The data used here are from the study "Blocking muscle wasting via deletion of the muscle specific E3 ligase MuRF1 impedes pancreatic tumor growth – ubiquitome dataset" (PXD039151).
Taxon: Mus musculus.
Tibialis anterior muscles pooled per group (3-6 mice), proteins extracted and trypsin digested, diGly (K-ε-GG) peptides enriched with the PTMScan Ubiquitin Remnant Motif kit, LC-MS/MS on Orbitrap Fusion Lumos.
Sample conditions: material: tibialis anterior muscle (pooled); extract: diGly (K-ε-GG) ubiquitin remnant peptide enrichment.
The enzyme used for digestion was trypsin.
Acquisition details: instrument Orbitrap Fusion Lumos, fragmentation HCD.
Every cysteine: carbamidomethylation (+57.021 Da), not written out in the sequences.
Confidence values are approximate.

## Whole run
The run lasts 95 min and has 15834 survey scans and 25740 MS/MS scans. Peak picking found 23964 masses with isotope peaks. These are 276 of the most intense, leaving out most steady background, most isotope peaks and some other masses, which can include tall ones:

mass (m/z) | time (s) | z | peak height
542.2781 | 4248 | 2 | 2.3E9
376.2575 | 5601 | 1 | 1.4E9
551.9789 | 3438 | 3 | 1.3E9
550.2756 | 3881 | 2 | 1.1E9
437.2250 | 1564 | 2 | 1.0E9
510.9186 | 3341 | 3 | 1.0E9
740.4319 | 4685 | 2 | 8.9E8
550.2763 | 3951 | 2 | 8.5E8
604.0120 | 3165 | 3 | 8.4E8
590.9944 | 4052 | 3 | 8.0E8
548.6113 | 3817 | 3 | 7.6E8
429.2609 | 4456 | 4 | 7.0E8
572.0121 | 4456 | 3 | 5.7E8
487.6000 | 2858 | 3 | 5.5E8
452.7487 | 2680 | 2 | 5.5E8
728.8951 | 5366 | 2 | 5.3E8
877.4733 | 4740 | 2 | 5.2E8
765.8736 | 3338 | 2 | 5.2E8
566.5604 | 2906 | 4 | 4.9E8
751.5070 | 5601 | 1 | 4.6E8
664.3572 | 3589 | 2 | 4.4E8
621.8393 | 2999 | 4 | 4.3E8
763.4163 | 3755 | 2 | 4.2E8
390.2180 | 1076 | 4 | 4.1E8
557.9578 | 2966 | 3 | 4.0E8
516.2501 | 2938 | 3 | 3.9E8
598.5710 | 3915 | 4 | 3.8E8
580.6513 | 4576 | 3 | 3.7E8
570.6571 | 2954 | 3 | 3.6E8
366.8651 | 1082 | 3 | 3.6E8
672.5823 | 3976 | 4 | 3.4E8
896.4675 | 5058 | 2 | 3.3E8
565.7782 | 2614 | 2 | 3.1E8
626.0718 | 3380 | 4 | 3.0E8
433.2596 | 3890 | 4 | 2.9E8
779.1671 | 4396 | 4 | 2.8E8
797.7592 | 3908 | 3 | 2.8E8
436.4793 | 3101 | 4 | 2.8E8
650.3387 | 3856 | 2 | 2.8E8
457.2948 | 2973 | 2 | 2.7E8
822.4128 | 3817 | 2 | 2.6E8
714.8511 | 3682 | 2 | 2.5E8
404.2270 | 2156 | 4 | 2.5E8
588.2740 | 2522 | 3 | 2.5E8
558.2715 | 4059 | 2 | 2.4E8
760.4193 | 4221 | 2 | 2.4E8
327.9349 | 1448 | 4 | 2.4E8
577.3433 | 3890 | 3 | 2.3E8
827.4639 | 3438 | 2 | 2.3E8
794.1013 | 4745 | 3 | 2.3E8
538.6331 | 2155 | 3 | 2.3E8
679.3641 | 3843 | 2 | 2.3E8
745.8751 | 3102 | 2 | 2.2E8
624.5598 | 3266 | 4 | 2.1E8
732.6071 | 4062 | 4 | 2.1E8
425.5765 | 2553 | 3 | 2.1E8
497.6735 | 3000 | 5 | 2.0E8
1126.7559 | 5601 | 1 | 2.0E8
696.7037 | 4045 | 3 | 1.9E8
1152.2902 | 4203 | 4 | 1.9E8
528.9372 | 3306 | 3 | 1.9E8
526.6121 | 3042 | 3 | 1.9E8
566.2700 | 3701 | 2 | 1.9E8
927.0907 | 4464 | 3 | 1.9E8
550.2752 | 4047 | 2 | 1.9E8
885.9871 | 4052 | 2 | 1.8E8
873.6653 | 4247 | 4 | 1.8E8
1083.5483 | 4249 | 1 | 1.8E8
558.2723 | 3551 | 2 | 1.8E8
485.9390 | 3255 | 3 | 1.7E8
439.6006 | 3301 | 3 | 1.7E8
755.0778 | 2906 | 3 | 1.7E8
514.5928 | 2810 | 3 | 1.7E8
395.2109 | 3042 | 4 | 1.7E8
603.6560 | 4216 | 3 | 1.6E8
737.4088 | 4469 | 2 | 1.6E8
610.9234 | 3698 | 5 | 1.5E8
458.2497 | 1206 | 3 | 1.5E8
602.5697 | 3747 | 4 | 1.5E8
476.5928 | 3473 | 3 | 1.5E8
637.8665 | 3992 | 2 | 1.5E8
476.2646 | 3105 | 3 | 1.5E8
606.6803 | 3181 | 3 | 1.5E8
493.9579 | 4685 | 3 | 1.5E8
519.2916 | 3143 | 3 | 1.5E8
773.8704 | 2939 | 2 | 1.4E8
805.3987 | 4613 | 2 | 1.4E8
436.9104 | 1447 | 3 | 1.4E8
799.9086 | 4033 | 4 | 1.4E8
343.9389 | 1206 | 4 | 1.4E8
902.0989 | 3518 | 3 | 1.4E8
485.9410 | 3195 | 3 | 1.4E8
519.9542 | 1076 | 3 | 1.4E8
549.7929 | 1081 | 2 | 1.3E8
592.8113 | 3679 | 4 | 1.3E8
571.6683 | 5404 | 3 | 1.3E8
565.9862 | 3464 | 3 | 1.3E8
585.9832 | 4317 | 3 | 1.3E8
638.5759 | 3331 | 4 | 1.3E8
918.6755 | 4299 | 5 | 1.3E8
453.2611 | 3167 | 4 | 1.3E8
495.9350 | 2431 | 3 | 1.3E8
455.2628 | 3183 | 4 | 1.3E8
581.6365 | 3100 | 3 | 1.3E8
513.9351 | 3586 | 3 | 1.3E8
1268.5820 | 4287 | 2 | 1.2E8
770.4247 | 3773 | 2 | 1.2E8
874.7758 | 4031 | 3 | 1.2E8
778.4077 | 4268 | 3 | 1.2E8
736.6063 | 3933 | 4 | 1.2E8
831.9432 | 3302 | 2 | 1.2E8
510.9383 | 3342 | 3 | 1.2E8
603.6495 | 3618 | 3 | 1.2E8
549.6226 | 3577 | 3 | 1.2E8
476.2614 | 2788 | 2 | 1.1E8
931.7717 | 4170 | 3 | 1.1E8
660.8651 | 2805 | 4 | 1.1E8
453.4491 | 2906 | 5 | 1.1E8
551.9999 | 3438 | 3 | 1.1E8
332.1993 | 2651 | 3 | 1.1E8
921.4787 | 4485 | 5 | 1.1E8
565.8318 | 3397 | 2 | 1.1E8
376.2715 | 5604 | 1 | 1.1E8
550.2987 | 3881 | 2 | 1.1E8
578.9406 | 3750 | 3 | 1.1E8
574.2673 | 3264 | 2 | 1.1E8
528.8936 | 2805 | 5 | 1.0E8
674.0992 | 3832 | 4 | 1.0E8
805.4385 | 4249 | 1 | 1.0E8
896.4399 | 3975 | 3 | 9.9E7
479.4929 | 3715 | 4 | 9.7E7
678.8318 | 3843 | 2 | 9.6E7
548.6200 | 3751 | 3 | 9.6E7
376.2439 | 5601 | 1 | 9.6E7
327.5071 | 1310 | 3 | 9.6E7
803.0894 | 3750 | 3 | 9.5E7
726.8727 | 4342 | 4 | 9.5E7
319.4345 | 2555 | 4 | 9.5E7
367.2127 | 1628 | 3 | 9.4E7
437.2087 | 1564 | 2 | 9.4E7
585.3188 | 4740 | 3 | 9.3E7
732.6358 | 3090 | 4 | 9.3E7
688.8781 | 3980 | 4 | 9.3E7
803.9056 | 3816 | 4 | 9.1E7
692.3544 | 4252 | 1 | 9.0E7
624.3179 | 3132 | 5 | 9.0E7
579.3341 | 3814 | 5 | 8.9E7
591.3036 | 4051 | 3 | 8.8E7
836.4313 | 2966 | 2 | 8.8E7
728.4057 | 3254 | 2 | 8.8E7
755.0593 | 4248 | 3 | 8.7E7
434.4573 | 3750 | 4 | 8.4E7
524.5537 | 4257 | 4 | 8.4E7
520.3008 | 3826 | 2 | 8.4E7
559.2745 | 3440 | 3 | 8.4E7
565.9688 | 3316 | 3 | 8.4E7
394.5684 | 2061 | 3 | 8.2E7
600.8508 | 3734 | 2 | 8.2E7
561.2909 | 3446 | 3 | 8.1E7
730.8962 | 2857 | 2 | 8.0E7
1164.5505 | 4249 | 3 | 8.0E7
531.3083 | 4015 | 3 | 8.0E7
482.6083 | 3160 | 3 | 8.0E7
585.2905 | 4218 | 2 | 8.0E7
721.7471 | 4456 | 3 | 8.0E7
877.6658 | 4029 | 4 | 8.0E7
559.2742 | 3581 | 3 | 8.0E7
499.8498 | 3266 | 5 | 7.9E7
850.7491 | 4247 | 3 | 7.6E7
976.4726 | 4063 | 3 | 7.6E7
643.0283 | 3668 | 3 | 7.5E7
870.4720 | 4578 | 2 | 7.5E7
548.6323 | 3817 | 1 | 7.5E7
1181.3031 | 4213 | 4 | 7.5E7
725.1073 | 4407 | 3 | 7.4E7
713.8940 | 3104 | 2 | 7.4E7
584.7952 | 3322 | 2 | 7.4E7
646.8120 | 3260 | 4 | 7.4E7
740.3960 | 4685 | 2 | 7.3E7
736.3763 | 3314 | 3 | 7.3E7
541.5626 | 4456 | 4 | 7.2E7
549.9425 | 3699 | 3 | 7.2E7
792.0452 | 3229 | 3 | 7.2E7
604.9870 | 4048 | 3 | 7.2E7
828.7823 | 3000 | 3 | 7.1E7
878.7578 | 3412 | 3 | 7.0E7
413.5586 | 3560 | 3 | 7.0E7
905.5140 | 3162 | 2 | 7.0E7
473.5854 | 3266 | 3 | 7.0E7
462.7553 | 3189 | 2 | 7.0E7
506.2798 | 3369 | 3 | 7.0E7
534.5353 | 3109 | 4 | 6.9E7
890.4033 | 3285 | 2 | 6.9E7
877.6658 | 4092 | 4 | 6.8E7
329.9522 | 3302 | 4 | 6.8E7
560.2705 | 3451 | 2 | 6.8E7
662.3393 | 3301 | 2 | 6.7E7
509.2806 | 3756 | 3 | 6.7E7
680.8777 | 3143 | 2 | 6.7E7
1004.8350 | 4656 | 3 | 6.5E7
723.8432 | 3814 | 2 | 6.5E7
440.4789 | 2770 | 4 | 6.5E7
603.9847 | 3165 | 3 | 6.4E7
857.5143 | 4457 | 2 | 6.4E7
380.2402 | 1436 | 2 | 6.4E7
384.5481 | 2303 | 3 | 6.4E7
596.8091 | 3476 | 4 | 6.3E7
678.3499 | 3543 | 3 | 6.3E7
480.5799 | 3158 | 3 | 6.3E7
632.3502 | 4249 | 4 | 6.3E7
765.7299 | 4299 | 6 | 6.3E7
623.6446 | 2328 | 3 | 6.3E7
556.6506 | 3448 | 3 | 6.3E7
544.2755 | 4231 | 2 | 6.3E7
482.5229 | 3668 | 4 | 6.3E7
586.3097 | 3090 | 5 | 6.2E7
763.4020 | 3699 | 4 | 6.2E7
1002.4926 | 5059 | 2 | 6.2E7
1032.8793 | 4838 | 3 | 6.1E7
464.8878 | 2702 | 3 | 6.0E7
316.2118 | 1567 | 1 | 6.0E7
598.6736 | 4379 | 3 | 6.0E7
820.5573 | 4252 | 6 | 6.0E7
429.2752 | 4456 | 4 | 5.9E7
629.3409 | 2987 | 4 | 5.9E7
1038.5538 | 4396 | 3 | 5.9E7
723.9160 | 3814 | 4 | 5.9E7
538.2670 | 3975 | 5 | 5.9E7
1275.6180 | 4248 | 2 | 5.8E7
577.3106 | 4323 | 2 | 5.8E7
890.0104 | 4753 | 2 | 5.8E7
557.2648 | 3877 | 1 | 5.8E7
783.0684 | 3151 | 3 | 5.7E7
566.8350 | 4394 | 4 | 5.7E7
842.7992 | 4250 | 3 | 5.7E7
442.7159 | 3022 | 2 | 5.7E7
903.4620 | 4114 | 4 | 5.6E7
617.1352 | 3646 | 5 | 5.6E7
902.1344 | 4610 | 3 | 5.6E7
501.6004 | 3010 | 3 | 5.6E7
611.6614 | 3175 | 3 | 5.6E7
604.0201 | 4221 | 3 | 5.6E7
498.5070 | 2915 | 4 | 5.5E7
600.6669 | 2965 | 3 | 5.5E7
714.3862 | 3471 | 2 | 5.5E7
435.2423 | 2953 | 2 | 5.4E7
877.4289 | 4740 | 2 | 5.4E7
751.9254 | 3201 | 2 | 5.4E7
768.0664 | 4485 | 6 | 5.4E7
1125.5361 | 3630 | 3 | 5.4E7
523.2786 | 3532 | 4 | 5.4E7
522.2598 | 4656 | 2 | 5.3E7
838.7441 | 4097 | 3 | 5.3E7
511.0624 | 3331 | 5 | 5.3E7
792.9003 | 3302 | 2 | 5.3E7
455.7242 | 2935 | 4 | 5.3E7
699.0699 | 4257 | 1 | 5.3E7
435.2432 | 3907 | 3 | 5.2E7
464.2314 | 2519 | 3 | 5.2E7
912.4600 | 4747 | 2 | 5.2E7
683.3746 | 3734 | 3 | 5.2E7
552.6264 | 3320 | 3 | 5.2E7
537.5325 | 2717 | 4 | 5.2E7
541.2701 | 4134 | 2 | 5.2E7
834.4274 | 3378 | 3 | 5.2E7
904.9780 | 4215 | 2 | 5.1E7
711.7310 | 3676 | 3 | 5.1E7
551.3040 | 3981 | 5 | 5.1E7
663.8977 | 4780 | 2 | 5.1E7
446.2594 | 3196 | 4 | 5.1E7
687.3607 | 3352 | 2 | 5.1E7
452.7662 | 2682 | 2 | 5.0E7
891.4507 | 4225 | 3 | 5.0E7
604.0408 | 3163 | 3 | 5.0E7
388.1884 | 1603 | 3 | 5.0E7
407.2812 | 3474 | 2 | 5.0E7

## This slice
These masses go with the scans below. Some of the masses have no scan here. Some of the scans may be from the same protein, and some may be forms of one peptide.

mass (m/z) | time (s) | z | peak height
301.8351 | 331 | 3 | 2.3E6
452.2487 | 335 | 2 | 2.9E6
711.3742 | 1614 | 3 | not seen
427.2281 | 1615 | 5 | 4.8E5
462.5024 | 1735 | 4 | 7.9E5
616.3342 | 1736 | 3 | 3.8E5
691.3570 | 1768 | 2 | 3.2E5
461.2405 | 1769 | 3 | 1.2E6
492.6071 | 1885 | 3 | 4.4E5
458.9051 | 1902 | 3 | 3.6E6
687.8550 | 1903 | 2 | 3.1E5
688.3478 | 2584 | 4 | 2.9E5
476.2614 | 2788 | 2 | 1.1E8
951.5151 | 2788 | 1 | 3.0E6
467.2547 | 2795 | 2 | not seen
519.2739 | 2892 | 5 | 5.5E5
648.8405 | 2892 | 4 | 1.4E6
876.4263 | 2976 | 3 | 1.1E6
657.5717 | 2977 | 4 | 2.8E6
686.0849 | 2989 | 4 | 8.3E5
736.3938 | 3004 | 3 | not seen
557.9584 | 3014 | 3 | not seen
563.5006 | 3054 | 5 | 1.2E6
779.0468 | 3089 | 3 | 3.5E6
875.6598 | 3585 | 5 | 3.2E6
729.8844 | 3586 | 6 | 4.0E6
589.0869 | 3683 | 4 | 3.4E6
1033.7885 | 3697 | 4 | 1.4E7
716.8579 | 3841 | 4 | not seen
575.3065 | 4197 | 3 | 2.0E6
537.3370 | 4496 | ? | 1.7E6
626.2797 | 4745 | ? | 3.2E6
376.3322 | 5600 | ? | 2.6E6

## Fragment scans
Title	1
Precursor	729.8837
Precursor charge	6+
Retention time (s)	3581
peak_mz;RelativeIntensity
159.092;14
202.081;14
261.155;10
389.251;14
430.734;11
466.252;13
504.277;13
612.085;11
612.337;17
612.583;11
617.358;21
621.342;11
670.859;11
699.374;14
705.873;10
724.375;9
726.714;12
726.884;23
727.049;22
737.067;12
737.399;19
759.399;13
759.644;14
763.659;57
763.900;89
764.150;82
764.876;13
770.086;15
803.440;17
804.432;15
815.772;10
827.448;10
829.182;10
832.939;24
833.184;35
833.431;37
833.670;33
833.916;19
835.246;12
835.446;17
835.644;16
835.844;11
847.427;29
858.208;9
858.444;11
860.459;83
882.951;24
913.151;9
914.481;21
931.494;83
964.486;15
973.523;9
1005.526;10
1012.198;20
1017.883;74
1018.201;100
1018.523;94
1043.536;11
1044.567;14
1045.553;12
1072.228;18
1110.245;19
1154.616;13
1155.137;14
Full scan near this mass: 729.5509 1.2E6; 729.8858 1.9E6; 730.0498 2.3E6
Proposed peptides:
* SNNFQKPKPTKGKAEAHFSLVHYAGTVDYNIAGWLDKNK | probable, 90%
Source protein: a variant or close relative of Myosin-4 (Myh4, Q5SX39)
Identified fragments: 159.092 is immonium W, 202.081 is b2, 261.155 is y2, 389.251 is y3, 430.734 is y7++, 466.252 is y8++, 504.277 is y4, 617.358 is y5, 726.884 is precursor-H2O^6, 727.049 is precursor-NH3^6, 759.399 is y13-H2O++, 803.440 is y6, 847.427 is y15++, 860.459 is y7, 882.951 is y16++, 914.481 is y8-NH3, 931.494 is y8, 964.486 is y17++, 1018.523 is b28+++

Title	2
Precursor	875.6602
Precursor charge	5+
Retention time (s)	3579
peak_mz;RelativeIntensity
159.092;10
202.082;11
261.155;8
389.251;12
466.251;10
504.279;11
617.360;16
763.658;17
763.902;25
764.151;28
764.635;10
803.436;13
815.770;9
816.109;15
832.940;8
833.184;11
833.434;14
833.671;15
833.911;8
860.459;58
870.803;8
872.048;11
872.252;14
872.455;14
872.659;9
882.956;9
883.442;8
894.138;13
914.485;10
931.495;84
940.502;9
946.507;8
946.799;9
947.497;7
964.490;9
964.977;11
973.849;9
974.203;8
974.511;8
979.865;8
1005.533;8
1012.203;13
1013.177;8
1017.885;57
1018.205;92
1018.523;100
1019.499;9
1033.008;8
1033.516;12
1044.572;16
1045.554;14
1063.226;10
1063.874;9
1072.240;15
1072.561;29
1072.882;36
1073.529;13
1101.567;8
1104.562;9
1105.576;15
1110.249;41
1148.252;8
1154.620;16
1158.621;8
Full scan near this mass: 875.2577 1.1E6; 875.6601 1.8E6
The same neutral mass as scan 1, at another charge and at about the same time. Recurring here: that scan's y4, y5, y6, y7, y8, y8++, y16++ and y17++.
Proposed peptides:
* SNNFQKPKPTKGKAEAHFSLVHYAGTVDYNIAGWLDKNK | probable, 90%
Source protein: a variant or close relative of Myosin-4 (Myh4, Q5SX39)
Identified fragments: 159.092 is immonium W, 202.082 is b2, 261.155 is y2, 389.251 is y3, 466.251 is y8++, 504.279 is y4, 617.360 is y5, 803.436 is y6, 860.459 is y7, 872.048 is precursor-H2O^5, 872.252 is precursor-NH3^5, 872.455 is precursor-NH3^5 isotope, 872.659 is precursor-NH3^5 2nd isotope, 882.956 is y16++, 883.442 is y23+++, 931.495 is y8, 964.490 is y17++, 1018.523 is b28+++, 1033.008 is y18++, 1033.516 is y18++ isotope, 1044.572 is y9, 1072.882 is b29+++, 1073.529 is y19-H2O++, 1158.621 is y10

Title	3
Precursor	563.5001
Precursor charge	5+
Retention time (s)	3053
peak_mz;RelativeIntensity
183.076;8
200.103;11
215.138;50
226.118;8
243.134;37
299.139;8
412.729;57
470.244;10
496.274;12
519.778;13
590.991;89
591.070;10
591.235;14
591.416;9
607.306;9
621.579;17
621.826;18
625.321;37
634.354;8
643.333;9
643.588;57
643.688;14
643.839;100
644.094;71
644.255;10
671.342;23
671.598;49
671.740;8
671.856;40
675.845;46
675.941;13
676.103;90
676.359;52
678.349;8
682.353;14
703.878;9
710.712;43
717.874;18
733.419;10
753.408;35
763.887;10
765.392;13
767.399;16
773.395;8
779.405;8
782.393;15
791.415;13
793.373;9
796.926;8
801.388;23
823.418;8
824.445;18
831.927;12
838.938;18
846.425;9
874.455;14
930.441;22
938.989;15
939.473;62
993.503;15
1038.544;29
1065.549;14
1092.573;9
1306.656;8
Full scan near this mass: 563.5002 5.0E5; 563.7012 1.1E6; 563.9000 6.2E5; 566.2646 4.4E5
Proposed peptides: none found

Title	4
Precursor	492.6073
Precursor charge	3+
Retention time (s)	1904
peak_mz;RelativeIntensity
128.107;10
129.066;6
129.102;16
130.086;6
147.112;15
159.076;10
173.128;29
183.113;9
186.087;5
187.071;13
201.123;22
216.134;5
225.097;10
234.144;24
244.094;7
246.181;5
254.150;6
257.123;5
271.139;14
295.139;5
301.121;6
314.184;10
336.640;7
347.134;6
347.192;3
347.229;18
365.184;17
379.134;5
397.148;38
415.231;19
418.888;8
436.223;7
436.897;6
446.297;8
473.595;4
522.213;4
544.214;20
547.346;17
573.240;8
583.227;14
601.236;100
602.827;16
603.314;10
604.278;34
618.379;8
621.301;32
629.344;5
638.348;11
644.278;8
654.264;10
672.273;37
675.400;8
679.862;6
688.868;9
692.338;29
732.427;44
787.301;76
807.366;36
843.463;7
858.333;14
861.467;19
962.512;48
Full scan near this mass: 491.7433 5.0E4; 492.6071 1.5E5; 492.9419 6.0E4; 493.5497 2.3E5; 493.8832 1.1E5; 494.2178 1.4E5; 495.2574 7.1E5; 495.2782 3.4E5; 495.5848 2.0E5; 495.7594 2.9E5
Proposed peptides:
* VTAK[+114.0429]TEGGATVTVK | confident, 99%
Source protein: Myosin-4 (Myh4, Q5SX39)
Identified fragments: 129.102 is y1-H2O, 130.086 is y1-NH3, 147.112 is y1, 173.128 is a2, 183.113 is b2-H2O, 186.087 is int. GGA, 201.123 is b2, 244.094 is int. EGG, 246.181 is y2, 254.150 is b3-H2O, 347.229 is y3, 415.231 is int. TAK[+114.0429], 446.297 is y4, 547.346 is y5, 602.827 is y11++, 618.379 is y6, 629.344 is y12-H2O++, 638.348 is y12++, 675.400 is y7, 679.862 is y13-H2O++, 688.868 is y13++, 732.427 is y8, 843.463 is y9-H2O, 861.467 is y9, 962.512 is y10
Looks chimeric with: HSGDFGADAQGAMSK (3+), giving 225.097 is b2, 234.144 is y2, 365.184 is y3, 397.148 is b4, 436.223 is y4, 544.214 is b5, 601.236 is b6, 621.301 is y6, 672.273 is b7, 692.338 is y7, 787.301 is b8, 807.366 is y8, 858.333 is b9

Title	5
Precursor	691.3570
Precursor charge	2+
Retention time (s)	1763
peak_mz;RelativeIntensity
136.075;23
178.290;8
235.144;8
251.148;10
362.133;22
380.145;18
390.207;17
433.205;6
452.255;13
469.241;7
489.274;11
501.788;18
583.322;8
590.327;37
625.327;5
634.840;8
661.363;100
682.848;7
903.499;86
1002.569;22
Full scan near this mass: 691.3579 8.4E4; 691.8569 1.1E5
Proposed peptides:
* ESYVK[+114.0429]ATVQSR | confident, 99%
Source protein: Myosin-4 (Myh4, Q5SX39)
Identified fragments: 136.075 is immonium Y, 362.133 is b3-H2O, 380.145 is b3, 390.207 is y3, 452.255 is y7++, 489.274 is y4, 501.788 is y8++, 583.322 is y9++, 590.327 is y5, 661.363 is y6, 682.848 is precursor-NH3++, 903.499 is y7, 1002.569 is y8

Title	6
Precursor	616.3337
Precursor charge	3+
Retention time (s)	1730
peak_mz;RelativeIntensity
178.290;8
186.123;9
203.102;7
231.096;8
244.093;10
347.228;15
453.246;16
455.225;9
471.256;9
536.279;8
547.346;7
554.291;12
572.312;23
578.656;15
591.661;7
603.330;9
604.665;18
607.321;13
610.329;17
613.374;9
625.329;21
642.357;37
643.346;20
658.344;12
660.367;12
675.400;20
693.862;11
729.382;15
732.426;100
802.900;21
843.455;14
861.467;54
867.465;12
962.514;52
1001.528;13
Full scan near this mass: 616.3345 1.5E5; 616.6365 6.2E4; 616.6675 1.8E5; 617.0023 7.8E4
Against scan 4, the neutral mass is about 371.18 Da heavier. The peaks in common include scan 4's y3, y5, y7, y8, y9 and y10. Moved by the same mass: that scan's b2 to 572.312 (b6 here).
Proposed peptides:
* EGGKVTAK[+114.0429]TEGGATVTVK | confident, 99%
Source protein: Myosin-4 (Myh4, Q5SX39)
Identified fragments: 186.123 is int. GK, 203.102 is int. TE-CO, 231.096 is int. TE, 244.093 is b3, 347.228 is y3, 453.246 is b5-H2O, 471.256 is b5, 547.346 is y5, 554.291 is b6-H2O, 572.312 is b6, 610.329 is precursor-H2O+++, 625.329 is b7-H2O, 643.346 is b7, 675.400 is y7, 732.426 is y8, 843.455 is y9-H2O, 861.467 is y9, 867.465 is b8-H2O, 962.514 is y10

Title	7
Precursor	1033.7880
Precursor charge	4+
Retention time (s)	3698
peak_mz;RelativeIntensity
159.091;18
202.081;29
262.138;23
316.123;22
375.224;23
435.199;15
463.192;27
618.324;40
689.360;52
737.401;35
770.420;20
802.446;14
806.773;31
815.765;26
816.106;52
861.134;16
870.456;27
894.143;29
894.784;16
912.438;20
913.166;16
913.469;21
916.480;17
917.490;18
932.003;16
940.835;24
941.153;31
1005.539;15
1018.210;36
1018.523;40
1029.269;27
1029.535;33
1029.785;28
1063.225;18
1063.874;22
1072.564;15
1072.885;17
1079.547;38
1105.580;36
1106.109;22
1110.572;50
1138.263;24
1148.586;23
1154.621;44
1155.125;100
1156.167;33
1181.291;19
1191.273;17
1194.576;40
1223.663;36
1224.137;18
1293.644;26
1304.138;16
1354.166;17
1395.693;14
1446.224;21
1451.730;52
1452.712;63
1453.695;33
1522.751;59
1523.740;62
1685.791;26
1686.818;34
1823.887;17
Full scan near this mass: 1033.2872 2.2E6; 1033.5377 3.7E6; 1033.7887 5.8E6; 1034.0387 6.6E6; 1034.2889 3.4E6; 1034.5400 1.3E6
Compared with scan 1, this peptide measures about 242.14 Da lighter. The peaks in common include that scan's b2 and b28+++. Shifted by that mass: scan 1's y4 to 262.138 (y2 here), y5 to 375.224 (y3 here), y7 to 618.324 (y5 here), y8 to 689.360 (y6 here).
Proposed peptides:
* SNNFQKPKPTKGKAEAHFSLVHYAGTVDYNIAGWLDK | probable, 90%
Source protein: a variant or close relative of Myosin-4 (Myh4, Q5SX39)
Identified fragments: 159.091 is immonium W, 202.081 is b2, 262.138 is y2, 316.123 is b3, 375.224 is y3, 435.199 is a4, 463.192 is b4, 618.324 is y5, 689.360 is y6, 802.446 is y7, 913.469 is b25+++, 916.480 is y8, 917.490 is y8 isotope, 1018.523 is b28+++, 1029.269 is precursor-H2O++++, 1029.535 is precursor-NH3++++, 1029.785 is precursor-NH3++++ isotope, 1072.885 is b29+++, 1079.547 is y9, 1148.586 is b31+++, 1181.291 is y32+++, 1191.273 is b33+++, 1194.576 is y10, 1224.137 is b22++, 1293.644 is y11, 1451.730 is y13, 1522.751 is y14, 1685.791 is y15

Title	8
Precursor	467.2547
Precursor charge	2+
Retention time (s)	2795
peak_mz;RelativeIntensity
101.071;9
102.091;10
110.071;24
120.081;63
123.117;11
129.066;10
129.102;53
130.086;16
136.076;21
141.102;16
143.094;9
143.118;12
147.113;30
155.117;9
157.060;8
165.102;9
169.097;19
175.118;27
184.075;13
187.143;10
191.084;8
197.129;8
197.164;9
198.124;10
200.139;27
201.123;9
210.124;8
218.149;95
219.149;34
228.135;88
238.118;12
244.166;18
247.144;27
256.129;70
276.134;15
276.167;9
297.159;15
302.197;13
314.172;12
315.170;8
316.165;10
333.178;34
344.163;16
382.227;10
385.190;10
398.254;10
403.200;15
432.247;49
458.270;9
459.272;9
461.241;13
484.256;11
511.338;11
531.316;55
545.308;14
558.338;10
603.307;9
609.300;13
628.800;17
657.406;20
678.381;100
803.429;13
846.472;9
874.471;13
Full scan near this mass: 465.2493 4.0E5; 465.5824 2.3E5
Proposed peptides:
* SS[-18.0106]VFVVDAK | likely, 65%
* S[-18.0106]SVFVVDAK | unlikely, 25%
Localization is not certain.
Source protein: Myosin-4 (Myh4, Q5SX39) (or a close relative)
Identified fragments (best match): 120.081 is immonium F, 129.066 is a2, 129.102 is y1-H2O, 130.086 is y1-NH3, 141.102 is int. S[-18.0106]V-CO, 147.113 is y1, 157.060 is b2, 169.097 is int. S[-18.0106]V, 200.139 is y2-H2O, 201.123 is y2-NH3, 218.149 is y2, 219.149 is int. VF-CO, 228.135 is a3, 238.118 is b3-H2O, 247.144 is int. VF, 256.129 is b3, 314.172 is int. VVD, 315.170 is y3-H2O, 316.165 is int. S[-18.0106]VF, 333.178 is y3, 385.190 is b4-H2O, 403.200 is b4, 432.247 is y4, 461.241 is int. FVVD, 484.256 is b5-H2O, 531.316 is y5, 678.381 is y6, 846.472 is y8

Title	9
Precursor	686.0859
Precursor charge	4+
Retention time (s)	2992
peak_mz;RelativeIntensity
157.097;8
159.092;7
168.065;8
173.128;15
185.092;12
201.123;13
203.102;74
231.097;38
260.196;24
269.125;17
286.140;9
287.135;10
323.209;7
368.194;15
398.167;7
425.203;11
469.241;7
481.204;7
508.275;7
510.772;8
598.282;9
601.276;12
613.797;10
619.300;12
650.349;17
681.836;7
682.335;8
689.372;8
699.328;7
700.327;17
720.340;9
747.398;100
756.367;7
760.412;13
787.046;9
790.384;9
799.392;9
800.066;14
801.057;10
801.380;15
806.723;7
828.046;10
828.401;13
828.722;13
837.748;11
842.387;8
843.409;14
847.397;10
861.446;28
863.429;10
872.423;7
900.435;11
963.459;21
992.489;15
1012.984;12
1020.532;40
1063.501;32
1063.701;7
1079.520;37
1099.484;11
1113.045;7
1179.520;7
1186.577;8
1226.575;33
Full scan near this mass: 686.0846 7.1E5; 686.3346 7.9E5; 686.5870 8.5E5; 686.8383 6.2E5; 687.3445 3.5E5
Proposed peptides:
* TEGGATVTVK[+114.0429]DDQVFSMNPPKYDK | confident, 99%
Source protein: Myosin-4 (Myh4, Q5SX39)
Identified fragments: 173.128 is int. TV-CO, 201.123 is int. TV, 203.102 is a2, 231.097 is b2, 287.135 is int. GGAT, 323.209 is int. PPK, 398.167 is b5-H2O, 425.203 is y3, 598.282 is b7-H2O, 613.797 is y10++, 650.349 is y5, 681.836 is precursor-NH3++++, 699.328 is b8-H2O, 700.327 is b13-NH3++, 747.398 is y6, 837.748 is y22+++, 842.387 is y14++, 861.446 is y7, 963.459 is y15++, 992.489 is y8, 1012.984 is y16++, 1063.501 is y17++, 1079.520 is y9, 1113.045 is y18++, 1226.575 is y10

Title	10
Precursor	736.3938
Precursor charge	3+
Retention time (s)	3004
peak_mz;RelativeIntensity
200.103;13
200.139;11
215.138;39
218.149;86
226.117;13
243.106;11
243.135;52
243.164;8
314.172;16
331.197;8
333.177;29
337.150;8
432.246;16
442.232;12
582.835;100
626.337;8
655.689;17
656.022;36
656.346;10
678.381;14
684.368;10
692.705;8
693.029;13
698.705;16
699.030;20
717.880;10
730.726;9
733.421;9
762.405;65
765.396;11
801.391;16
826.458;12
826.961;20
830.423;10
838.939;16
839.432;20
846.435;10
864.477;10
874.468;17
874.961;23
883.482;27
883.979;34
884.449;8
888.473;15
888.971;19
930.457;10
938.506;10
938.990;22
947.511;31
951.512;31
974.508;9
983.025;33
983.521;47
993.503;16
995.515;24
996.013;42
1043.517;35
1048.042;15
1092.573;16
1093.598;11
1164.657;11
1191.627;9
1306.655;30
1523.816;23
Proposed peptides:
* IEAQNKPFDAK[+14.0157]SSVFVVDAK | probable, 90%
Source protein: Myosin-4 (Myh4, Q5SX39) (or a close relative)
Identified fragments: 200.103 is int. AQ, 200.139 is y2-H2O, 215.138 is a2, 218.149 is y2, 243.135 is b2, 314.172 is b3, 333.177 is y3, 432.246 is y4, 442.232 is b4, 582.835 is y11++, 655.689 is y18+++, 656.022 is y18+++ isotope, 678.381 is y6, 684.368 is b6, 698.705 is y19+++, 730.726 is precursor-NH3+++, 762.405 is y14++, 765.396 is b14++, 826.458 is y15++, 826.961 is y15++ isotope, 830.423 is b15-NH3++, 838.939 is b15++, 864.477 is y8, 874.468 is y16-H2O++, 874.961 is y16-NH3++, 883.482 is y16++, 883.979 is y16++ isotope, 888.473 is b16++, 888.971 is b16++ isotope, 938.506 is y17-H2O++, 938.990 is y17-NH3++, 947.511 is y17++, 951.512 is y9, 974.508 is y18-NH3++, 983.025 is y18++, 983.521 is y18++ isotope, 995.515 is b18++, 996.013 is b18++ isotope, 1043.517 is b9, 1164.657 is y11, 1523.816 is y14

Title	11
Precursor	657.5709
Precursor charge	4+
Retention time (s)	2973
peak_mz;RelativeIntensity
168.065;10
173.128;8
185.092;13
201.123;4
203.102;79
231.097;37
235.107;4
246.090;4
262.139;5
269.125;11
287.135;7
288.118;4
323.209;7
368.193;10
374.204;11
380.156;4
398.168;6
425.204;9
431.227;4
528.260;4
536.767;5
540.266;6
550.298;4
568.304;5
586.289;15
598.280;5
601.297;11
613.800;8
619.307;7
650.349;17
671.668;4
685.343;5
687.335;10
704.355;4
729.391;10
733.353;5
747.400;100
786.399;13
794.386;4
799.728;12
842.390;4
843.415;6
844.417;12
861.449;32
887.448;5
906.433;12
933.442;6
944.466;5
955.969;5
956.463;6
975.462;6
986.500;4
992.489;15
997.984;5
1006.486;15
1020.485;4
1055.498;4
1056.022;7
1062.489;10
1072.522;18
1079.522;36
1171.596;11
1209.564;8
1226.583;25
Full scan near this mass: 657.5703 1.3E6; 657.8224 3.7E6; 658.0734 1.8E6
Against scan 9, this peptide measures about 114.06 Da lighter. Shared peaks include scan 9's y5, y6, y7, y8, y9, y10, y10++ and y14++. Moved by the same mass, divided by the ion's charge: scan 9's y15++ to 906.433, y16++ to 955.969, y17++ to 1006.486, y18++ to 1056.022, y22+++ to 799.728.
Proposed peptides:
* TEGGATVTVKDDQVFSMNPPKYDK | confident, 99%
Source protein: Myosin-4 (Myh4, Q5SX39)
Identified fragments: 173.128 is int. TV-CO, 201.123 is int. TV, 203.102 is a2, 231.097 is b2, 235.107 is int. FS, 246.090 is int. MN, 262.139 is y2, 287.135 is int. GGAT, 288.118 is b3, 323.209 is int. PPK, 374.204 is y6++, 398.168 is b5-H2O, 425.204 is y3, 431.227 is y7++, 540.266 is y9++, 598.280 is b7-H2O, 601.297 is int. PPKYD, 613.800 is y10++, 650.349 is y5, 704.355 is y18+++, 729.391 is y6-H2O, 747.400 is y6, 799.728 is y22+++, 842.390 is y14++, 844.417 is y7-NH3, 861.449 is y7, 906.433 is y15++, 955.969 is y16++, 956.463 is y16++ isotope, 975.462 is y8-NH3, 992.489 is y8, 997.984 is y17-NH3++, 1006.486 is y17++, 1056.022 is y18++, 1062.489 is y9-NH3, 1079.522 is y9, 1209.564 is y10-NH3, 1226.583 is y10

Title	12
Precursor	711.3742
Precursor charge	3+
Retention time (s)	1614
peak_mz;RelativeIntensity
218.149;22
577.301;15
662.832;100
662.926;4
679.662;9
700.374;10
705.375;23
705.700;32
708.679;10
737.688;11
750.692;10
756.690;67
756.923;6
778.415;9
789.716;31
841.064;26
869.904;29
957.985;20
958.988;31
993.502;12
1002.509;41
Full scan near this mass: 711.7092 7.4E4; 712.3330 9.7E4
Proposed peptides:
* KSEK[+114.0429]ERIEAQNKPFDAK | possible, 45%
* KSEKERIEAQNK[+114.0429]PFDAK | possible, 40%
Localization is not certain.
Source protein: Myosin-4 (Myh4, Q5SX39) (or a close relative)
Identified fragments (best match): 218.149 is y2, 577.301 is y5, 700.374 is y12-NH3++, 705.375 is precursor-H2O+++, 705.700 is precursor-NH3+++, 778.415 is b12++, 957.985 is b15++, 958.988 is y15++, 993.502 is b16++, 1002.509 is y16++

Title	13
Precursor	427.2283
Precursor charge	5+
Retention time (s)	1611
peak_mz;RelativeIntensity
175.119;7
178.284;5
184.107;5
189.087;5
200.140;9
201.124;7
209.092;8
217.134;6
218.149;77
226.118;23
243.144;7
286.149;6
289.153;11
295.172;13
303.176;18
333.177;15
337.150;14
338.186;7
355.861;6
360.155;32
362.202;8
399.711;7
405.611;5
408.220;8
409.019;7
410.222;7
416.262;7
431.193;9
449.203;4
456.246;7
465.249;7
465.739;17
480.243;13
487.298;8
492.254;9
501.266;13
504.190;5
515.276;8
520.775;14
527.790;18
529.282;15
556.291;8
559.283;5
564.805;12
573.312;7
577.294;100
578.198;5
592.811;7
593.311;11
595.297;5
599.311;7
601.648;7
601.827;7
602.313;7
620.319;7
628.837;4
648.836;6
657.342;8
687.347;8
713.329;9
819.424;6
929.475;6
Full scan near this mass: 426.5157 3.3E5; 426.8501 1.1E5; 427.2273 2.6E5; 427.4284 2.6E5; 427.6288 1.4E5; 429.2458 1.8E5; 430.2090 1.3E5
Proposed peptides:
* K[+114.0429]SEKERIEAQNKPFDAK | likely, 75%
* KSEK[+114.0429]ERIEAQNKPFDAK | unlikely, 10%
* KSEKERIEAQNK[+114.0429]PFDAK | unlikely, 5%
Localization is not certain.
Source protein: Myosin-4 (Myh4, Q5SX39) (or a close relative)
Identified fragments (best match): 200.140 is y2-H2O, 201.124 is y2-NH3, 218.149 is y2, 243.144 is int. NK, 286.149 is int. ER, 289.153 is y5++, 333.177 is y3, 360.155 is int. PFD, 410.222 is y7++, 431.193 is int. PFDA, 465.249 is y8-H2O++, 465.739 is y8-NH3++, 480.243 is y4, 559.283 is y5-H2O, 577.294 is y5, 593.311 is b9++, 601.648 is y15+++, 648.836 is b10-NH3++, 657.342 is b10++, 819.424 is y7, 929.475 is y8-H2O

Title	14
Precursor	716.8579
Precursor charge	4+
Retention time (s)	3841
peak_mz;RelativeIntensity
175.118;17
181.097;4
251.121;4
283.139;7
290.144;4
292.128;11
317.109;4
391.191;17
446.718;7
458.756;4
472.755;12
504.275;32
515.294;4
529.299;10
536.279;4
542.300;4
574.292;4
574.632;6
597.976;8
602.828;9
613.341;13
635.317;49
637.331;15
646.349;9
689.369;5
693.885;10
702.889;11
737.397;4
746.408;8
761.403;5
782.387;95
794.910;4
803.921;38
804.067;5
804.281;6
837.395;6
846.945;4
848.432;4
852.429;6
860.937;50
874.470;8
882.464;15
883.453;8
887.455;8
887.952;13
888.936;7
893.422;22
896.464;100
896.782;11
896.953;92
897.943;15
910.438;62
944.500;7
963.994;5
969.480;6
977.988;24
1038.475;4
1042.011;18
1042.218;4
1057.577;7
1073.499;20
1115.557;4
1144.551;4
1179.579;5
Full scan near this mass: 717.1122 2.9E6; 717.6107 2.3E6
Proposed peptides:
* KRQEAPPHIFSISDNAYQFMLTDR | confident, 99%
Source protein: Myosin-4 (Myh4, Q5SX39) (or a close relative)
Identified fragments: 175.118 is y1, 290.144 is y2, 292.128 is int. YQ, 317.109 is int. SDN, 391.191 is y3, 446.718 is y7-H2O++, 472.755 is b8++, 504.275 is y4, 529.299 is b9++, 536.279 is b14+++, 542.300 is b4, 574.292 is b15+++, 574.632 is b15+++ isotope, 597.976 is b16+++, 602.828 is b10++, 613.341 is b5, 635.317 is y5, 637.331 is b11-H2O++, 646.349 is b11++, 693.885 is b12-H2O++, 702.889 is b12++, 737.397 is b13-H2O++, 746.408 is b13++, 782.387 is y6, 794.910 is b14-H2O++, 803.921 is b14++, 852.429 is b15-NH3++, 860.937 is b15++, 887.455 is b16-H2O++, 887.952 is b16-NH3++, 893.422 is y7-NH3, 896.464 is b16++, 910.438 is y7, 944.500 is b8, 969.480 is b17-NH3++, 977.988 is b17++, 1042.011 is b18++, 1057.577 is b9, 1073.499 is y8, 1115.557 is b19++, 1144.551 is y9

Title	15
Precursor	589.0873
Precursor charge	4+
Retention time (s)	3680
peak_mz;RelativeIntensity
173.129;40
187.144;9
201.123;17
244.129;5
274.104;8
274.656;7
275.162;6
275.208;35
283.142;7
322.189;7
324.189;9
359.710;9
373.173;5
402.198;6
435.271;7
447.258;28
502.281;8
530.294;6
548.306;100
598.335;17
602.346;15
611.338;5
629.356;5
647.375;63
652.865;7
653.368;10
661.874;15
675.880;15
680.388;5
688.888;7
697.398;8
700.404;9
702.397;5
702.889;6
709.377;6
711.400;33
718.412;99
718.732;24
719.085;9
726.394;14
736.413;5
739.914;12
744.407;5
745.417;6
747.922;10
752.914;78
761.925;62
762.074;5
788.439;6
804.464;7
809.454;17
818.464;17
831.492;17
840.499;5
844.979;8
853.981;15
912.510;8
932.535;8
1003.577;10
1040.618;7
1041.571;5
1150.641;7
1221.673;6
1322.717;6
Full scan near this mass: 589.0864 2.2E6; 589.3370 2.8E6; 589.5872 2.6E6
Proposed peptides:
* TVNTKRVIQYFATIAVTGDKK | confident, 99%
Source protein: Myosin-4 (Myh4, Q5SX39) (or a close relative)
Identified fragments: 173.129 is a2, 201.123 is b2, 244.129 is int. DK, 274.104 is int. TGD, 274.656 is y5++, 275.208 is y2, 324.189 is y6++, 359.710 is y7++, 373.173 is int. VTGD, 402.198 is int. TGDK, 447.258 is y4, 530.294 is y5-H2O, 548.306 is y5, 602.346 is b10++, 629.356 is y6-H2O, 647.375 is y6, 675.880 is b11++, 680.388 is y18+++, 700.404 is b6, 702.397 is b12-H2O++, 702.889 is b12-NH3++, 711.400 is b12++, 718.412 is y7, 736.413 is b20+++, 752.914 is b13-H2O++, 761.925 is b13++, 809.454 is b14-H2O++, 818.464 is b14++, 831.492 is y8, 844.979 is b15-H2O++, 853.981 is b15++, 932.535 is y9, 1003.577 is y10, 1040.618 is b9, 1150.641 is y11

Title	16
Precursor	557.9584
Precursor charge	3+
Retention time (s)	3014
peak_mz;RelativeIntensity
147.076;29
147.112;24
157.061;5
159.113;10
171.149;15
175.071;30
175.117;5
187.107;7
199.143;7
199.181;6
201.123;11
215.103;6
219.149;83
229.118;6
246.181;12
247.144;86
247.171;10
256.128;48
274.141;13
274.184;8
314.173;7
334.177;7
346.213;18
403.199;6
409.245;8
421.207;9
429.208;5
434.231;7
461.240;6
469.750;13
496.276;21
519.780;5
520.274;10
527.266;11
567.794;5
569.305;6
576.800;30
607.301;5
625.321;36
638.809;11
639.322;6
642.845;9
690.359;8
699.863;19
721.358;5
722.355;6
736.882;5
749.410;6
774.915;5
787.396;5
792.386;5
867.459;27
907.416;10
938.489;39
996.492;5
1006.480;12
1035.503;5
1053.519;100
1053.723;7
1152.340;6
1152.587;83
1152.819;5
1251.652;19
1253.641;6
Proposed peptides:
* SSVFVVDAK[+114.0429]ESYVK | confident, 99%
Source protein: Myosin-4 (Myh4, Q5SX39)
Identified fragments: 147.076 is a2, 147.112 is y1, 157.061 is b2-H2O, 159.113 is int. SV-CO, 171.149 is int. VV-CO, 175.071 is b2, 187.107 is int. SV, 199.143 is int. VV, 215.103 is int. VD, 219.149 is int. VF-CO, 246.181 is y2, 247.144 is int. VF, 256.128 is b3-H2O, 274.141 is b3, 314.173 is int. VVD, 334.177 is int. SVF, 346.213 is int. VFV, 403.199 is b4-H2O, 409.245 is y3, 421.207 is b4, 429.208 is int. DAK[+114.0429], 434.231 is y6++, 461.240 is y7-NH3++, 469.750 is y7++, 496.276 is y4, 520.274 is b5, 527.266 is y8++, 567.794 is y9-H2O++, 576.800 is y9++, 607.301 is y5-H2O, 625.321 is y5, 699.863 is y11++, 749.410 is y12++, 787.396 is b8-H2O, 867.459 is y6, 938.489 is y7, 1035.503 is y8-H2O, 1053.519 is y8, 1152.587 is y9, 1251.652 is y10

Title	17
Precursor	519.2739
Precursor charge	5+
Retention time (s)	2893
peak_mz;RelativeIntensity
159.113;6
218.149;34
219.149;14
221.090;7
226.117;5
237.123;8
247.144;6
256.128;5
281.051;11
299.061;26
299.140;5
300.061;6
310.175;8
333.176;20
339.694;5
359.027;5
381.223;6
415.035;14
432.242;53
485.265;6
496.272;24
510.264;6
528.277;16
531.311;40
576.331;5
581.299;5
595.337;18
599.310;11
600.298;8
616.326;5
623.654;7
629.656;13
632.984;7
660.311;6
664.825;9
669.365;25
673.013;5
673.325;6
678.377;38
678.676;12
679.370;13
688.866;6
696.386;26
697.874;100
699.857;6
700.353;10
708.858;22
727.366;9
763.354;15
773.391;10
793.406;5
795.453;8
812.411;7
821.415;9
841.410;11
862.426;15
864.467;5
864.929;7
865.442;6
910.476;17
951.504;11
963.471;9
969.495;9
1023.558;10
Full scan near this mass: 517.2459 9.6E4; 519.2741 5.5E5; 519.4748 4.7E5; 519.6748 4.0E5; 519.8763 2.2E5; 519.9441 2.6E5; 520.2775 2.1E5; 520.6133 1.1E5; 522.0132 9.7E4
Against scan 10, this peptide measures about 385.17 Da heavier. Recurring here: scan 10's y2, y3, y4, y6, y8 and y9.
Proposed peptides:
* ERIEAQNKPFDAK[+114.0429]SSVFVVDAK | confident, 99%
Source protein: Myosin-4 (Myh4, Q5SX39) (or a close relative)
Identified fragments: 218.149 is y2, 256.128 is b4-NH3++, 333.176 is y3, 339.694 is y6++, 381.223 is b3-H2O, 432.242 is y4, 485.265 is b8++, 510.264 is b4-H2O, 528.277 is b4, 531.311 is y5, 581.299 is b5-H2O, 599.310 is b5, 664.825 is b11++, 673.325 is int. PFDAK[+114.0429], 678.377 is y6, 700.353 is b12++, 727.366 is b6, 812.411 is y14++, 821.415 is b13++, 841.410 is b7, 864.467 is y8, 864.929 is b14++, 951.504 is y9, 969.495 is b8
Looks chimeric with: YGGEKIDVTVSVYK (3+), giving 221.090 is b2, 310.175 is y2, 496.272 is y4, 595.337 is y5, 696.386 is y6, 763.354 is b7, 795.453 is y7, 862.426 is b8, 910.476 is y8, 963.471 is b9, 1023.558 is y9

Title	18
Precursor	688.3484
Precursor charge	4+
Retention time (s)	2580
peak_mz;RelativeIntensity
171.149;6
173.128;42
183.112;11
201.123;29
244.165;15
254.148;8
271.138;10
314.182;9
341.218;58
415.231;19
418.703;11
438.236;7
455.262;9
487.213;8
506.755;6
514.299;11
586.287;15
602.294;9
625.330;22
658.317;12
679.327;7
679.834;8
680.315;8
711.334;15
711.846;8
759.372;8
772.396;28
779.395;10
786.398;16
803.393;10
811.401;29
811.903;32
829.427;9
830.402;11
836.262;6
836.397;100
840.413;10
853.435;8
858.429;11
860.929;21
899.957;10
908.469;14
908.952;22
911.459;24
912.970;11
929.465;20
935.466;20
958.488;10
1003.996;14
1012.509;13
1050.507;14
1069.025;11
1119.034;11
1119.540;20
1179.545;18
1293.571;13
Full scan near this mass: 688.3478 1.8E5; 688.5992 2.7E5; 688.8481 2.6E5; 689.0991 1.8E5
Proposed peptides:
* VTAK[+114.0429]TEGGATVTVKDDQVFSM[+15.9949]NPPK | confident, 99%
Source protein: Myosin-4 (Myh4, Q5SX39)
Identified fragments: 173.128 is a2, 183.112 is b2-H2O, 201.123 is b2, 244.165 is y2, 254.148 is b3-H2O, 314.182 is int. AK[+114.0429], 341.218 is y3, 415.231 is int. TAK[+114.0429], 418.703 is y7++, 438.236 is y4-NH3, 455.262 is y4, 487.213 is int. KDDQ, 506.755 is b10-H2O++, 514.299 is b4, 602.294 is y5, 625.330 is y6-CH4SO, 711.334 is y12++, 772.396 is y7-CH4SO, 779.395 is y14-CH4SO++, 811.401 is y14++, 811.903 is y14++ isotope, 836.397 is y7, 840.413 is b8-H2O, 858.429 is b8, 860.929 is y15++, 899.957 is b17-NH3++, 908.469 is b17++, 911.459 is y16++, 929.465 is b9, 935.466 is y8, 1003.996 is y19++, 1012.509 is b10-H2O, 1119.034 is y21++, 1119.540 is y21++ isotope, 1293.571 is y11

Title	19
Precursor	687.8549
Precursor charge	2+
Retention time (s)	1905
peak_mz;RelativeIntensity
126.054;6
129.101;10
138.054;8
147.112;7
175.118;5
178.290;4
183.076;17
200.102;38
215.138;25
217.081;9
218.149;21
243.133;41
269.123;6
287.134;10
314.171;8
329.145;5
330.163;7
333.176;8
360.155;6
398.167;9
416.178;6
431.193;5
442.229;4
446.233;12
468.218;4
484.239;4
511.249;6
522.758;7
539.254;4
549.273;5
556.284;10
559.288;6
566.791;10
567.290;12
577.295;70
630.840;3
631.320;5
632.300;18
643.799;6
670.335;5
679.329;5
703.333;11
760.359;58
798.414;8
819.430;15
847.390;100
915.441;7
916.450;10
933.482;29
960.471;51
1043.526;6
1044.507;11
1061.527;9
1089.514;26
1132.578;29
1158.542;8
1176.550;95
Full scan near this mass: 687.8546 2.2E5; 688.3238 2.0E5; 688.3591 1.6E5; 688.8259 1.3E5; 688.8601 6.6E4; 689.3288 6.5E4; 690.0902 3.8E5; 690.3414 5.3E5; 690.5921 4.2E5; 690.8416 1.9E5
Relative to scan 10, the neutral mass is about 832.46 Da lighter. Shared peaks include scan 10's b2, b3, b4, y2 and y3. Moved by the same mass, divided by the ion's charge: that scan's y18++ to 566.791 (y9++ here).
Proposed peptides:
* IEAQNK[+114.0429]PFDAK | confident, 99%
Source protein: Myosin-4 (Myh4, Q5SX39) (or a close relative)
Identified fragments: 129.101 is y1-H2O, 147.112 is y1, 215.138 is a2, 218.149 is y2, 243.133 is b2, 314.171 is b3, 329.145 is int. EAQ, 333.176 is y3, 360.155 is int. PFD, 431.193 is int. PFDA, 442.229 is b4, 522.758 is y8-NH3++, 539.254 is b5-NH3, 556.284 is int. AQNK[+114.0429], 559.288 is y5-H2O, 566.791 is y9++, 567.290 is y9++ isotope, 577.295 is y5, 631.320 is y10++, 679.329 is precursor-NH3++, 798.414 is b6, 819.430 is y6, 916.450 is y7-NH3, 933.482 is y7, 1043.526 is y8-H2O, 1044.507 is y8-NH3, 1061.527 is y8, 1132.578 is y9

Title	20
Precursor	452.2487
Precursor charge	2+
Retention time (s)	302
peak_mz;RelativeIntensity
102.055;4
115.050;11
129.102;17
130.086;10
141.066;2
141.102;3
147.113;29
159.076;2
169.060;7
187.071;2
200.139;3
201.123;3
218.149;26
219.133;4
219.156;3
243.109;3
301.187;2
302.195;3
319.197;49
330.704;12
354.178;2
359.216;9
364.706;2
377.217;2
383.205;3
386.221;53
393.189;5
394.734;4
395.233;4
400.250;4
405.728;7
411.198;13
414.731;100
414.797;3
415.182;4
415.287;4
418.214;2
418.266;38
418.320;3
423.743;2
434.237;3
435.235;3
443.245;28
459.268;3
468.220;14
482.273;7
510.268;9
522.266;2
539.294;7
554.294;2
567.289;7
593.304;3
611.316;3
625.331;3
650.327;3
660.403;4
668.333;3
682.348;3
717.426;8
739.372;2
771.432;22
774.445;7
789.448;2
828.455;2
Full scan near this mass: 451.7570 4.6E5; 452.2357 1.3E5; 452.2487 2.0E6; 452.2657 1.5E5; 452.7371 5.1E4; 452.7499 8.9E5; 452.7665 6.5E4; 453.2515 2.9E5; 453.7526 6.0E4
Proposed peptides:
* EGGK[+114.0429]VTAK | confident, 99%
Source protein: Myosin-4 (Myh4, Q5SX39) (or a close relative)
Identified fragments: 102.055 is a1, 115.050 is int. GG, 129.102 is y1-H2O, 130.086 is y1-NH3, 147.113 is y1, 159.076 is a2, 169.060 is b2-H2O, 187.071 is b2, 200.139 is y2-H2O, 201.123 is y2-NH3, 218.149 is y2, 301.187 is y3-H2O, 319.197 is y3, 330.704 is y5++, 359.216 is y6++, 418.266 is y4, 443.245 is precursor-H2O++, 468.220 is b4-H2O, 567.289 is b5-H2O, 660.403 is y5, 668.333 is b6-H2O, 717.426 is y6, 739.372 is b7-H2O, 774.445 is y7

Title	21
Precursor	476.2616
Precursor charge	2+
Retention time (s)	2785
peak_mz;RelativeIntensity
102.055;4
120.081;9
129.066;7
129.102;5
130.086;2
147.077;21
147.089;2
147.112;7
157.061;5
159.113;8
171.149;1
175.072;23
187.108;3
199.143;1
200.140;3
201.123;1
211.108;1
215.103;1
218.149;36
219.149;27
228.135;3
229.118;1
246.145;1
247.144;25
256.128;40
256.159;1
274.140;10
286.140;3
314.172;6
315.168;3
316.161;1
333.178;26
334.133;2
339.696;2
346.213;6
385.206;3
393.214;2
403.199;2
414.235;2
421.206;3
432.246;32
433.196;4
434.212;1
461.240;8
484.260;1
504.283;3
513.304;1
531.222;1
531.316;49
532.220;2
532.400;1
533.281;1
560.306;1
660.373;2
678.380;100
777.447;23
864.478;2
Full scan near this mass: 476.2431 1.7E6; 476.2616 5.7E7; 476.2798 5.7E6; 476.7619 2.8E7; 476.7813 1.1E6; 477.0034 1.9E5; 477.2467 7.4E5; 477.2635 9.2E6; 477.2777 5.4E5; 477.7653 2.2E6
Compared with scan 16, this peptide measures about 720.34 Da lighter. The peaks in common include scan 16's b2, b3, b4 and y1. Moved by the same mass, divided by the ion's charge: that scan's y7 to 218.149 (y2 here), y8 to 333.178 (y3 here), y9 to 432.246 (y4 here), y10 to 531.316 (y5 here), y11++ to 339.696 (y6++ here).
Proposed peptides:
* SSVFVVDAK | confident, 99%
Source protein: Myosin-4 (Myh4, Q5SX39) (or a close relative)
Identified fragments: 120.081 is immonium F, 129.102 is y1-H2O, 130.086 is y1-NH3, 147.077 is a2, 147.112 is y1, 157.061 is b2-H2O, 159.113 is int. SV-CO, 171.149 is int. VV-CO, 175.072 is b2, 187.108 is int. SV, 199.143 is int. VV, 200.140 is y2-H2O, 201.123 is y2-NH3, 215.103 is int. VD, 218.149 is y2, 219.149 is int. VF-CO, 246.145 is a3, 247.144 is int. VF, 256.128 is b3-H2O, 274.140 is b3, 286.140 is int. VDA, 314.172 is int. VVD, 315.168 is y3-H2O, 333.178 is y3, 339.696 is y6++, 346.213 is int. VFV, 385.206 is int. VVDA, 393.214 is a4, 403.199 is b4-H2O, 414.235 is y4-H2O, 421.206 is b4, 432.246 is y4, 461.240 is int. FVVD, 513.304 is y5-H2O, 531.316 is y5, 660.373 is y6-H2O, 678.380 is y6, 777.447 is y7, 864.478 is y8

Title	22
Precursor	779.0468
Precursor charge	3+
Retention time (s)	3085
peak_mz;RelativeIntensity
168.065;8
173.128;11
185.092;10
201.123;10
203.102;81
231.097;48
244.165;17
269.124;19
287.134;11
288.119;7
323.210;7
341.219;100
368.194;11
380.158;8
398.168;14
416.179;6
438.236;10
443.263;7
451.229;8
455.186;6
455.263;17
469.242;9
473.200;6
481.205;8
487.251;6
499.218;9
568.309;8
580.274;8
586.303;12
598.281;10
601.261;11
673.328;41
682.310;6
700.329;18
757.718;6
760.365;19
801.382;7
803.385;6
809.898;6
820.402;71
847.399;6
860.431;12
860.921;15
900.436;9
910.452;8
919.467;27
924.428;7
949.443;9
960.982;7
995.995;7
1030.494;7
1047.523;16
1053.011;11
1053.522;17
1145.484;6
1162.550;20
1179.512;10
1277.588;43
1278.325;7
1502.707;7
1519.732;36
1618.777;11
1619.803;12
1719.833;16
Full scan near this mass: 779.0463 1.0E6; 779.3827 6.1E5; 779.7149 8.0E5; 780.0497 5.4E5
Compared with scan 9, the neutral mass is about 406.20 Da lighter. The peaks in common include that scan's b2. Shifted by that mass, divided by the ion's charge: that scan's y8 to 586.303 (y5 here), y9 to 673.328 (y6 here), y15++ to 760.365 (y12++ here), y16++ to 809.898 (y13++ here).
Proposed peptides:
* TEGGATVTVK[+114.0429]DDQVFSMNPPK | confident, 99%
Source protein: Myosin-4 (Myh4, Q5SX39)
Identified fragments: 173.128 is int. TV-CO, 201.123 is int. TV, 203.102 is a2, 231.097 is b2, 244.165 is y2, 287.134 is int. GGAT, 288.119 is b3, 323.210 is y3-H2O, 341.219 is y3, 398.168 is b5-H2O, 416.179 is b5, 438.236 is y4-NH3, 443.263 is int. TVK[+114.0429], 451.229 is y8-H2O++, 455.263 is y4, 473.200 is int. K[+114.0429]DD, 499.218 is b6-H2O, 586.303 is y5, 598.281 is b7-H2O, 601.261 is int. K[+114.0429]DDQ, 673.328 is y6, 700.329 is b13-NH3++, 760.365 is y12++, 801.382 is y13-NH3++, 803.385 is y7-NH3, 809.898 is y13++, 820.402 is y7, 860.431 is y14++, 919.467 is y8, 995.995 is y17++, 1030.494 is y9-NH3, 1047.523 is y9, 1053.011 is y19++, 1053.522 is y19++ isotope, 1162.550 is y10, 1277.588 is y11, 1502.707 is y12-NH3, 1519.732 is y12, 1618.777 is y13, 1719.833 is y14

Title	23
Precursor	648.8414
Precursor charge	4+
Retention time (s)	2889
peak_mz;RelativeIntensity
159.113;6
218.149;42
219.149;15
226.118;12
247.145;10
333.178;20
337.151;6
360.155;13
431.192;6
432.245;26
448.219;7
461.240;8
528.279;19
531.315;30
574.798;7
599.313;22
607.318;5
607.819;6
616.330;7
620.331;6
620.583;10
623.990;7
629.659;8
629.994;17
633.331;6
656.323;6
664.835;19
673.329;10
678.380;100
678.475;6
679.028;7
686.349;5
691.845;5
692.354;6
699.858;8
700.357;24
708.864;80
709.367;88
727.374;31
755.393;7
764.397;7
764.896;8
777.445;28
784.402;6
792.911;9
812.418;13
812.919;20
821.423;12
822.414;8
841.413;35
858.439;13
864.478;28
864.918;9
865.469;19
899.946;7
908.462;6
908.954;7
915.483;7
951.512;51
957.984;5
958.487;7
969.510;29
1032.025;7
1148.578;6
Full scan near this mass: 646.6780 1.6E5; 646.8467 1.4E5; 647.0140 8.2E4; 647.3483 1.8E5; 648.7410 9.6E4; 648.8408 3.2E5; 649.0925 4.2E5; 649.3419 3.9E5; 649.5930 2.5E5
Same neutral mass as scan 17, in a different charge state and at about the same time. The peaks in common include scan 17's y2, y3, y4, y5, y6, y8, y9 and y14++.
Proposed peptides:
* ERIEAQNKPFDAK[+114.0429]SSVFVVDAK | confident, 99%
Source protein: Myosin-4 (Myh4, Q5SX39) (or a close relative)
Identified fragments: 218.149 is y2, 219.149 is int. VF-CO, 247.145 is int. VF, 333.178 is y3, 360.155 is int. PFD, 431.192 is int. PFDA, 432.245 is y4, 461.240 is int. FVVD, 528.279 is b4, 531.315 is y5, 599.313 is b5, 607.318 is b10++, 607.819 is b10++ isotope, 656.323 is b11-NH3++, 664.835 is b11++, 673.329 is int. PFDAK[+114.0429], 678.380 is y6, 691.845 is b12-NH3++, 700.357 is b12++, 709.367 is b6-H2O, 727.374 is b6, 755.393 is y13-NH3++, 777.445 is y7, 812.418 is y14++, 812.919 is b13-NH3++, 821.423 is b13++, 841.413 is b7, 864.478 is y8, 899.946 is b15-NH3++, 908.462 is b15++, 951.512 is y9, 957.984 is b16++, 958.487 is b16++ isotope, 969.510 is b8

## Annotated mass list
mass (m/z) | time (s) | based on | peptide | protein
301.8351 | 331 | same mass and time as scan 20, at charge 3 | EGGK[+114.0429]VTAK | Myh4 (or a close relative)
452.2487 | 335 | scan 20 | EGGK[+114.0429]VTAK | Myh4 (or a close relative)
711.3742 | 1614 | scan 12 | KSEK[+114.0429]ERIEAQNKPFDAK (site uncertain) | Myh4 (or a close relative)
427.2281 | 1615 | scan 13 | K[+114.0429]SEKERIEAQNKPFDAK (site uncertain) | Myh4 (or a close relative)
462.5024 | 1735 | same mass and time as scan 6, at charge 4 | EGGKVTAK[+114.0429]TEGGATVTVK | Myh4
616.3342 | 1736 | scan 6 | EGGKVTAK[+114.0429]TEGGATVTVK | Myh4
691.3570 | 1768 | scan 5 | ESYVK[+114.0429]ATVQSR | Myh4
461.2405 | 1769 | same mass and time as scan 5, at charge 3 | ESYVK[+114.0429]ATVQSR | Myh4
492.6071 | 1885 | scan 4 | VTAK[+114.0429]TEGGATVTVK | Myh4
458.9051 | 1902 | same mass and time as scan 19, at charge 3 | IEAQNK[+114.0429]PFDAK | Myh4 (or a close relative)
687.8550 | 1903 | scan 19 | IEAQNK[+114.0429]PFDAK | Myh4 (or a close relative)
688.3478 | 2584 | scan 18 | VTAK[+114.0429]TEGGATVTVKDDQVFSM[+15.9949]NPPK | Myh4
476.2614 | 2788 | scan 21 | SSVFVVDAK | Myh4 (or a close relative)
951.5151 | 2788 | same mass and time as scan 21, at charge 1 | SSVFVVDAK | Myh4 (or a close relative)
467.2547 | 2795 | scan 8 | SS[-18.0106]VFVVDAK (site uncertain) | Myh4 (or a close relative)
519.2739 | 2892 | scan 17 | ERIEAQNKPFDAK[+114.0429]SSVFVVDAK | Myh4 (or a close relative)
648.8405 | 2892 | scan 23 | ERIEAQNKPFDAK[+114.0429]SSVFVVDAK | Myh4 (or a close relative)
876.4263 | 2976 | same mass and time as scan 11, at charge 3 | TEGGATVTVKDDQVFSMNPPKYDK | Myh4
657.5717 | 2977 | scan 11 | TEGGATVTVKDDQVFSMNPPKYDK | Myh4
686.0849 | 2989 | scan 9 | TEGGATVTVK[+114.0429]DDQVFSMNPPKYDK | Myh4
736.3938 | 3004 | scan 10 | IEAQNKPFDAK[+14.0157]SSVFVVDAK | Myh4 (or a close relative)
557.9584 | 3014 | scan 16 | SSVFVVDAK[+114.0429]ESYVK | Myh4
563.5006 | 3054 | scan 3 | no label | -
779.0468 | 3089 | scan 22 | TEGGATVTVK[+114.0429]DDQVFSMNPPK | Myh4
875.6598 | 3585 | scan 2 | SNNFQKPKPTKGKAEAHFSLVHYAGTVDYNIAGWLDKNK | a variant or close relative of Myh4
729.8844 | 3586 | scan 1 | SNNFQKPKPTKGKAEAHFSLVHYAGTVDYNIAGWLDKNK | a variant or close relative of Myh4
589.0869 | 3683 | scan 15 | TVNTKRVIQYFATIAVTGDKK | Myh4 (or a close relative)
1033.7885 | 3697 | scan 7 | SNNFQKPKPTKGKAEAHFSLVHYAGTVDYNIAGWLDK | a variant or close relative of Myh4
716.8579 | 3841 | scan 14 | KRQEAPPHIFSISDNAYQFMLTDR | Myh4 (or a close relative)
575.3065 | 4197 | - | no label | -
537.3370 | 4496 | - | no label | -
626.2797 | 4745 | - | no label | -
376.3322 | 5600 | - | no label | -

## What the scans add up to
- Scans 1, 2, 4, 5, 6, 7, 8, 9, 10, 11, 12, 13, 14, 15, 16, 17, 18, 19, 20, 21, 22 and 23: 17 peptides of Myosin-4 (Myh4, Q5SX39) or of its close relatives.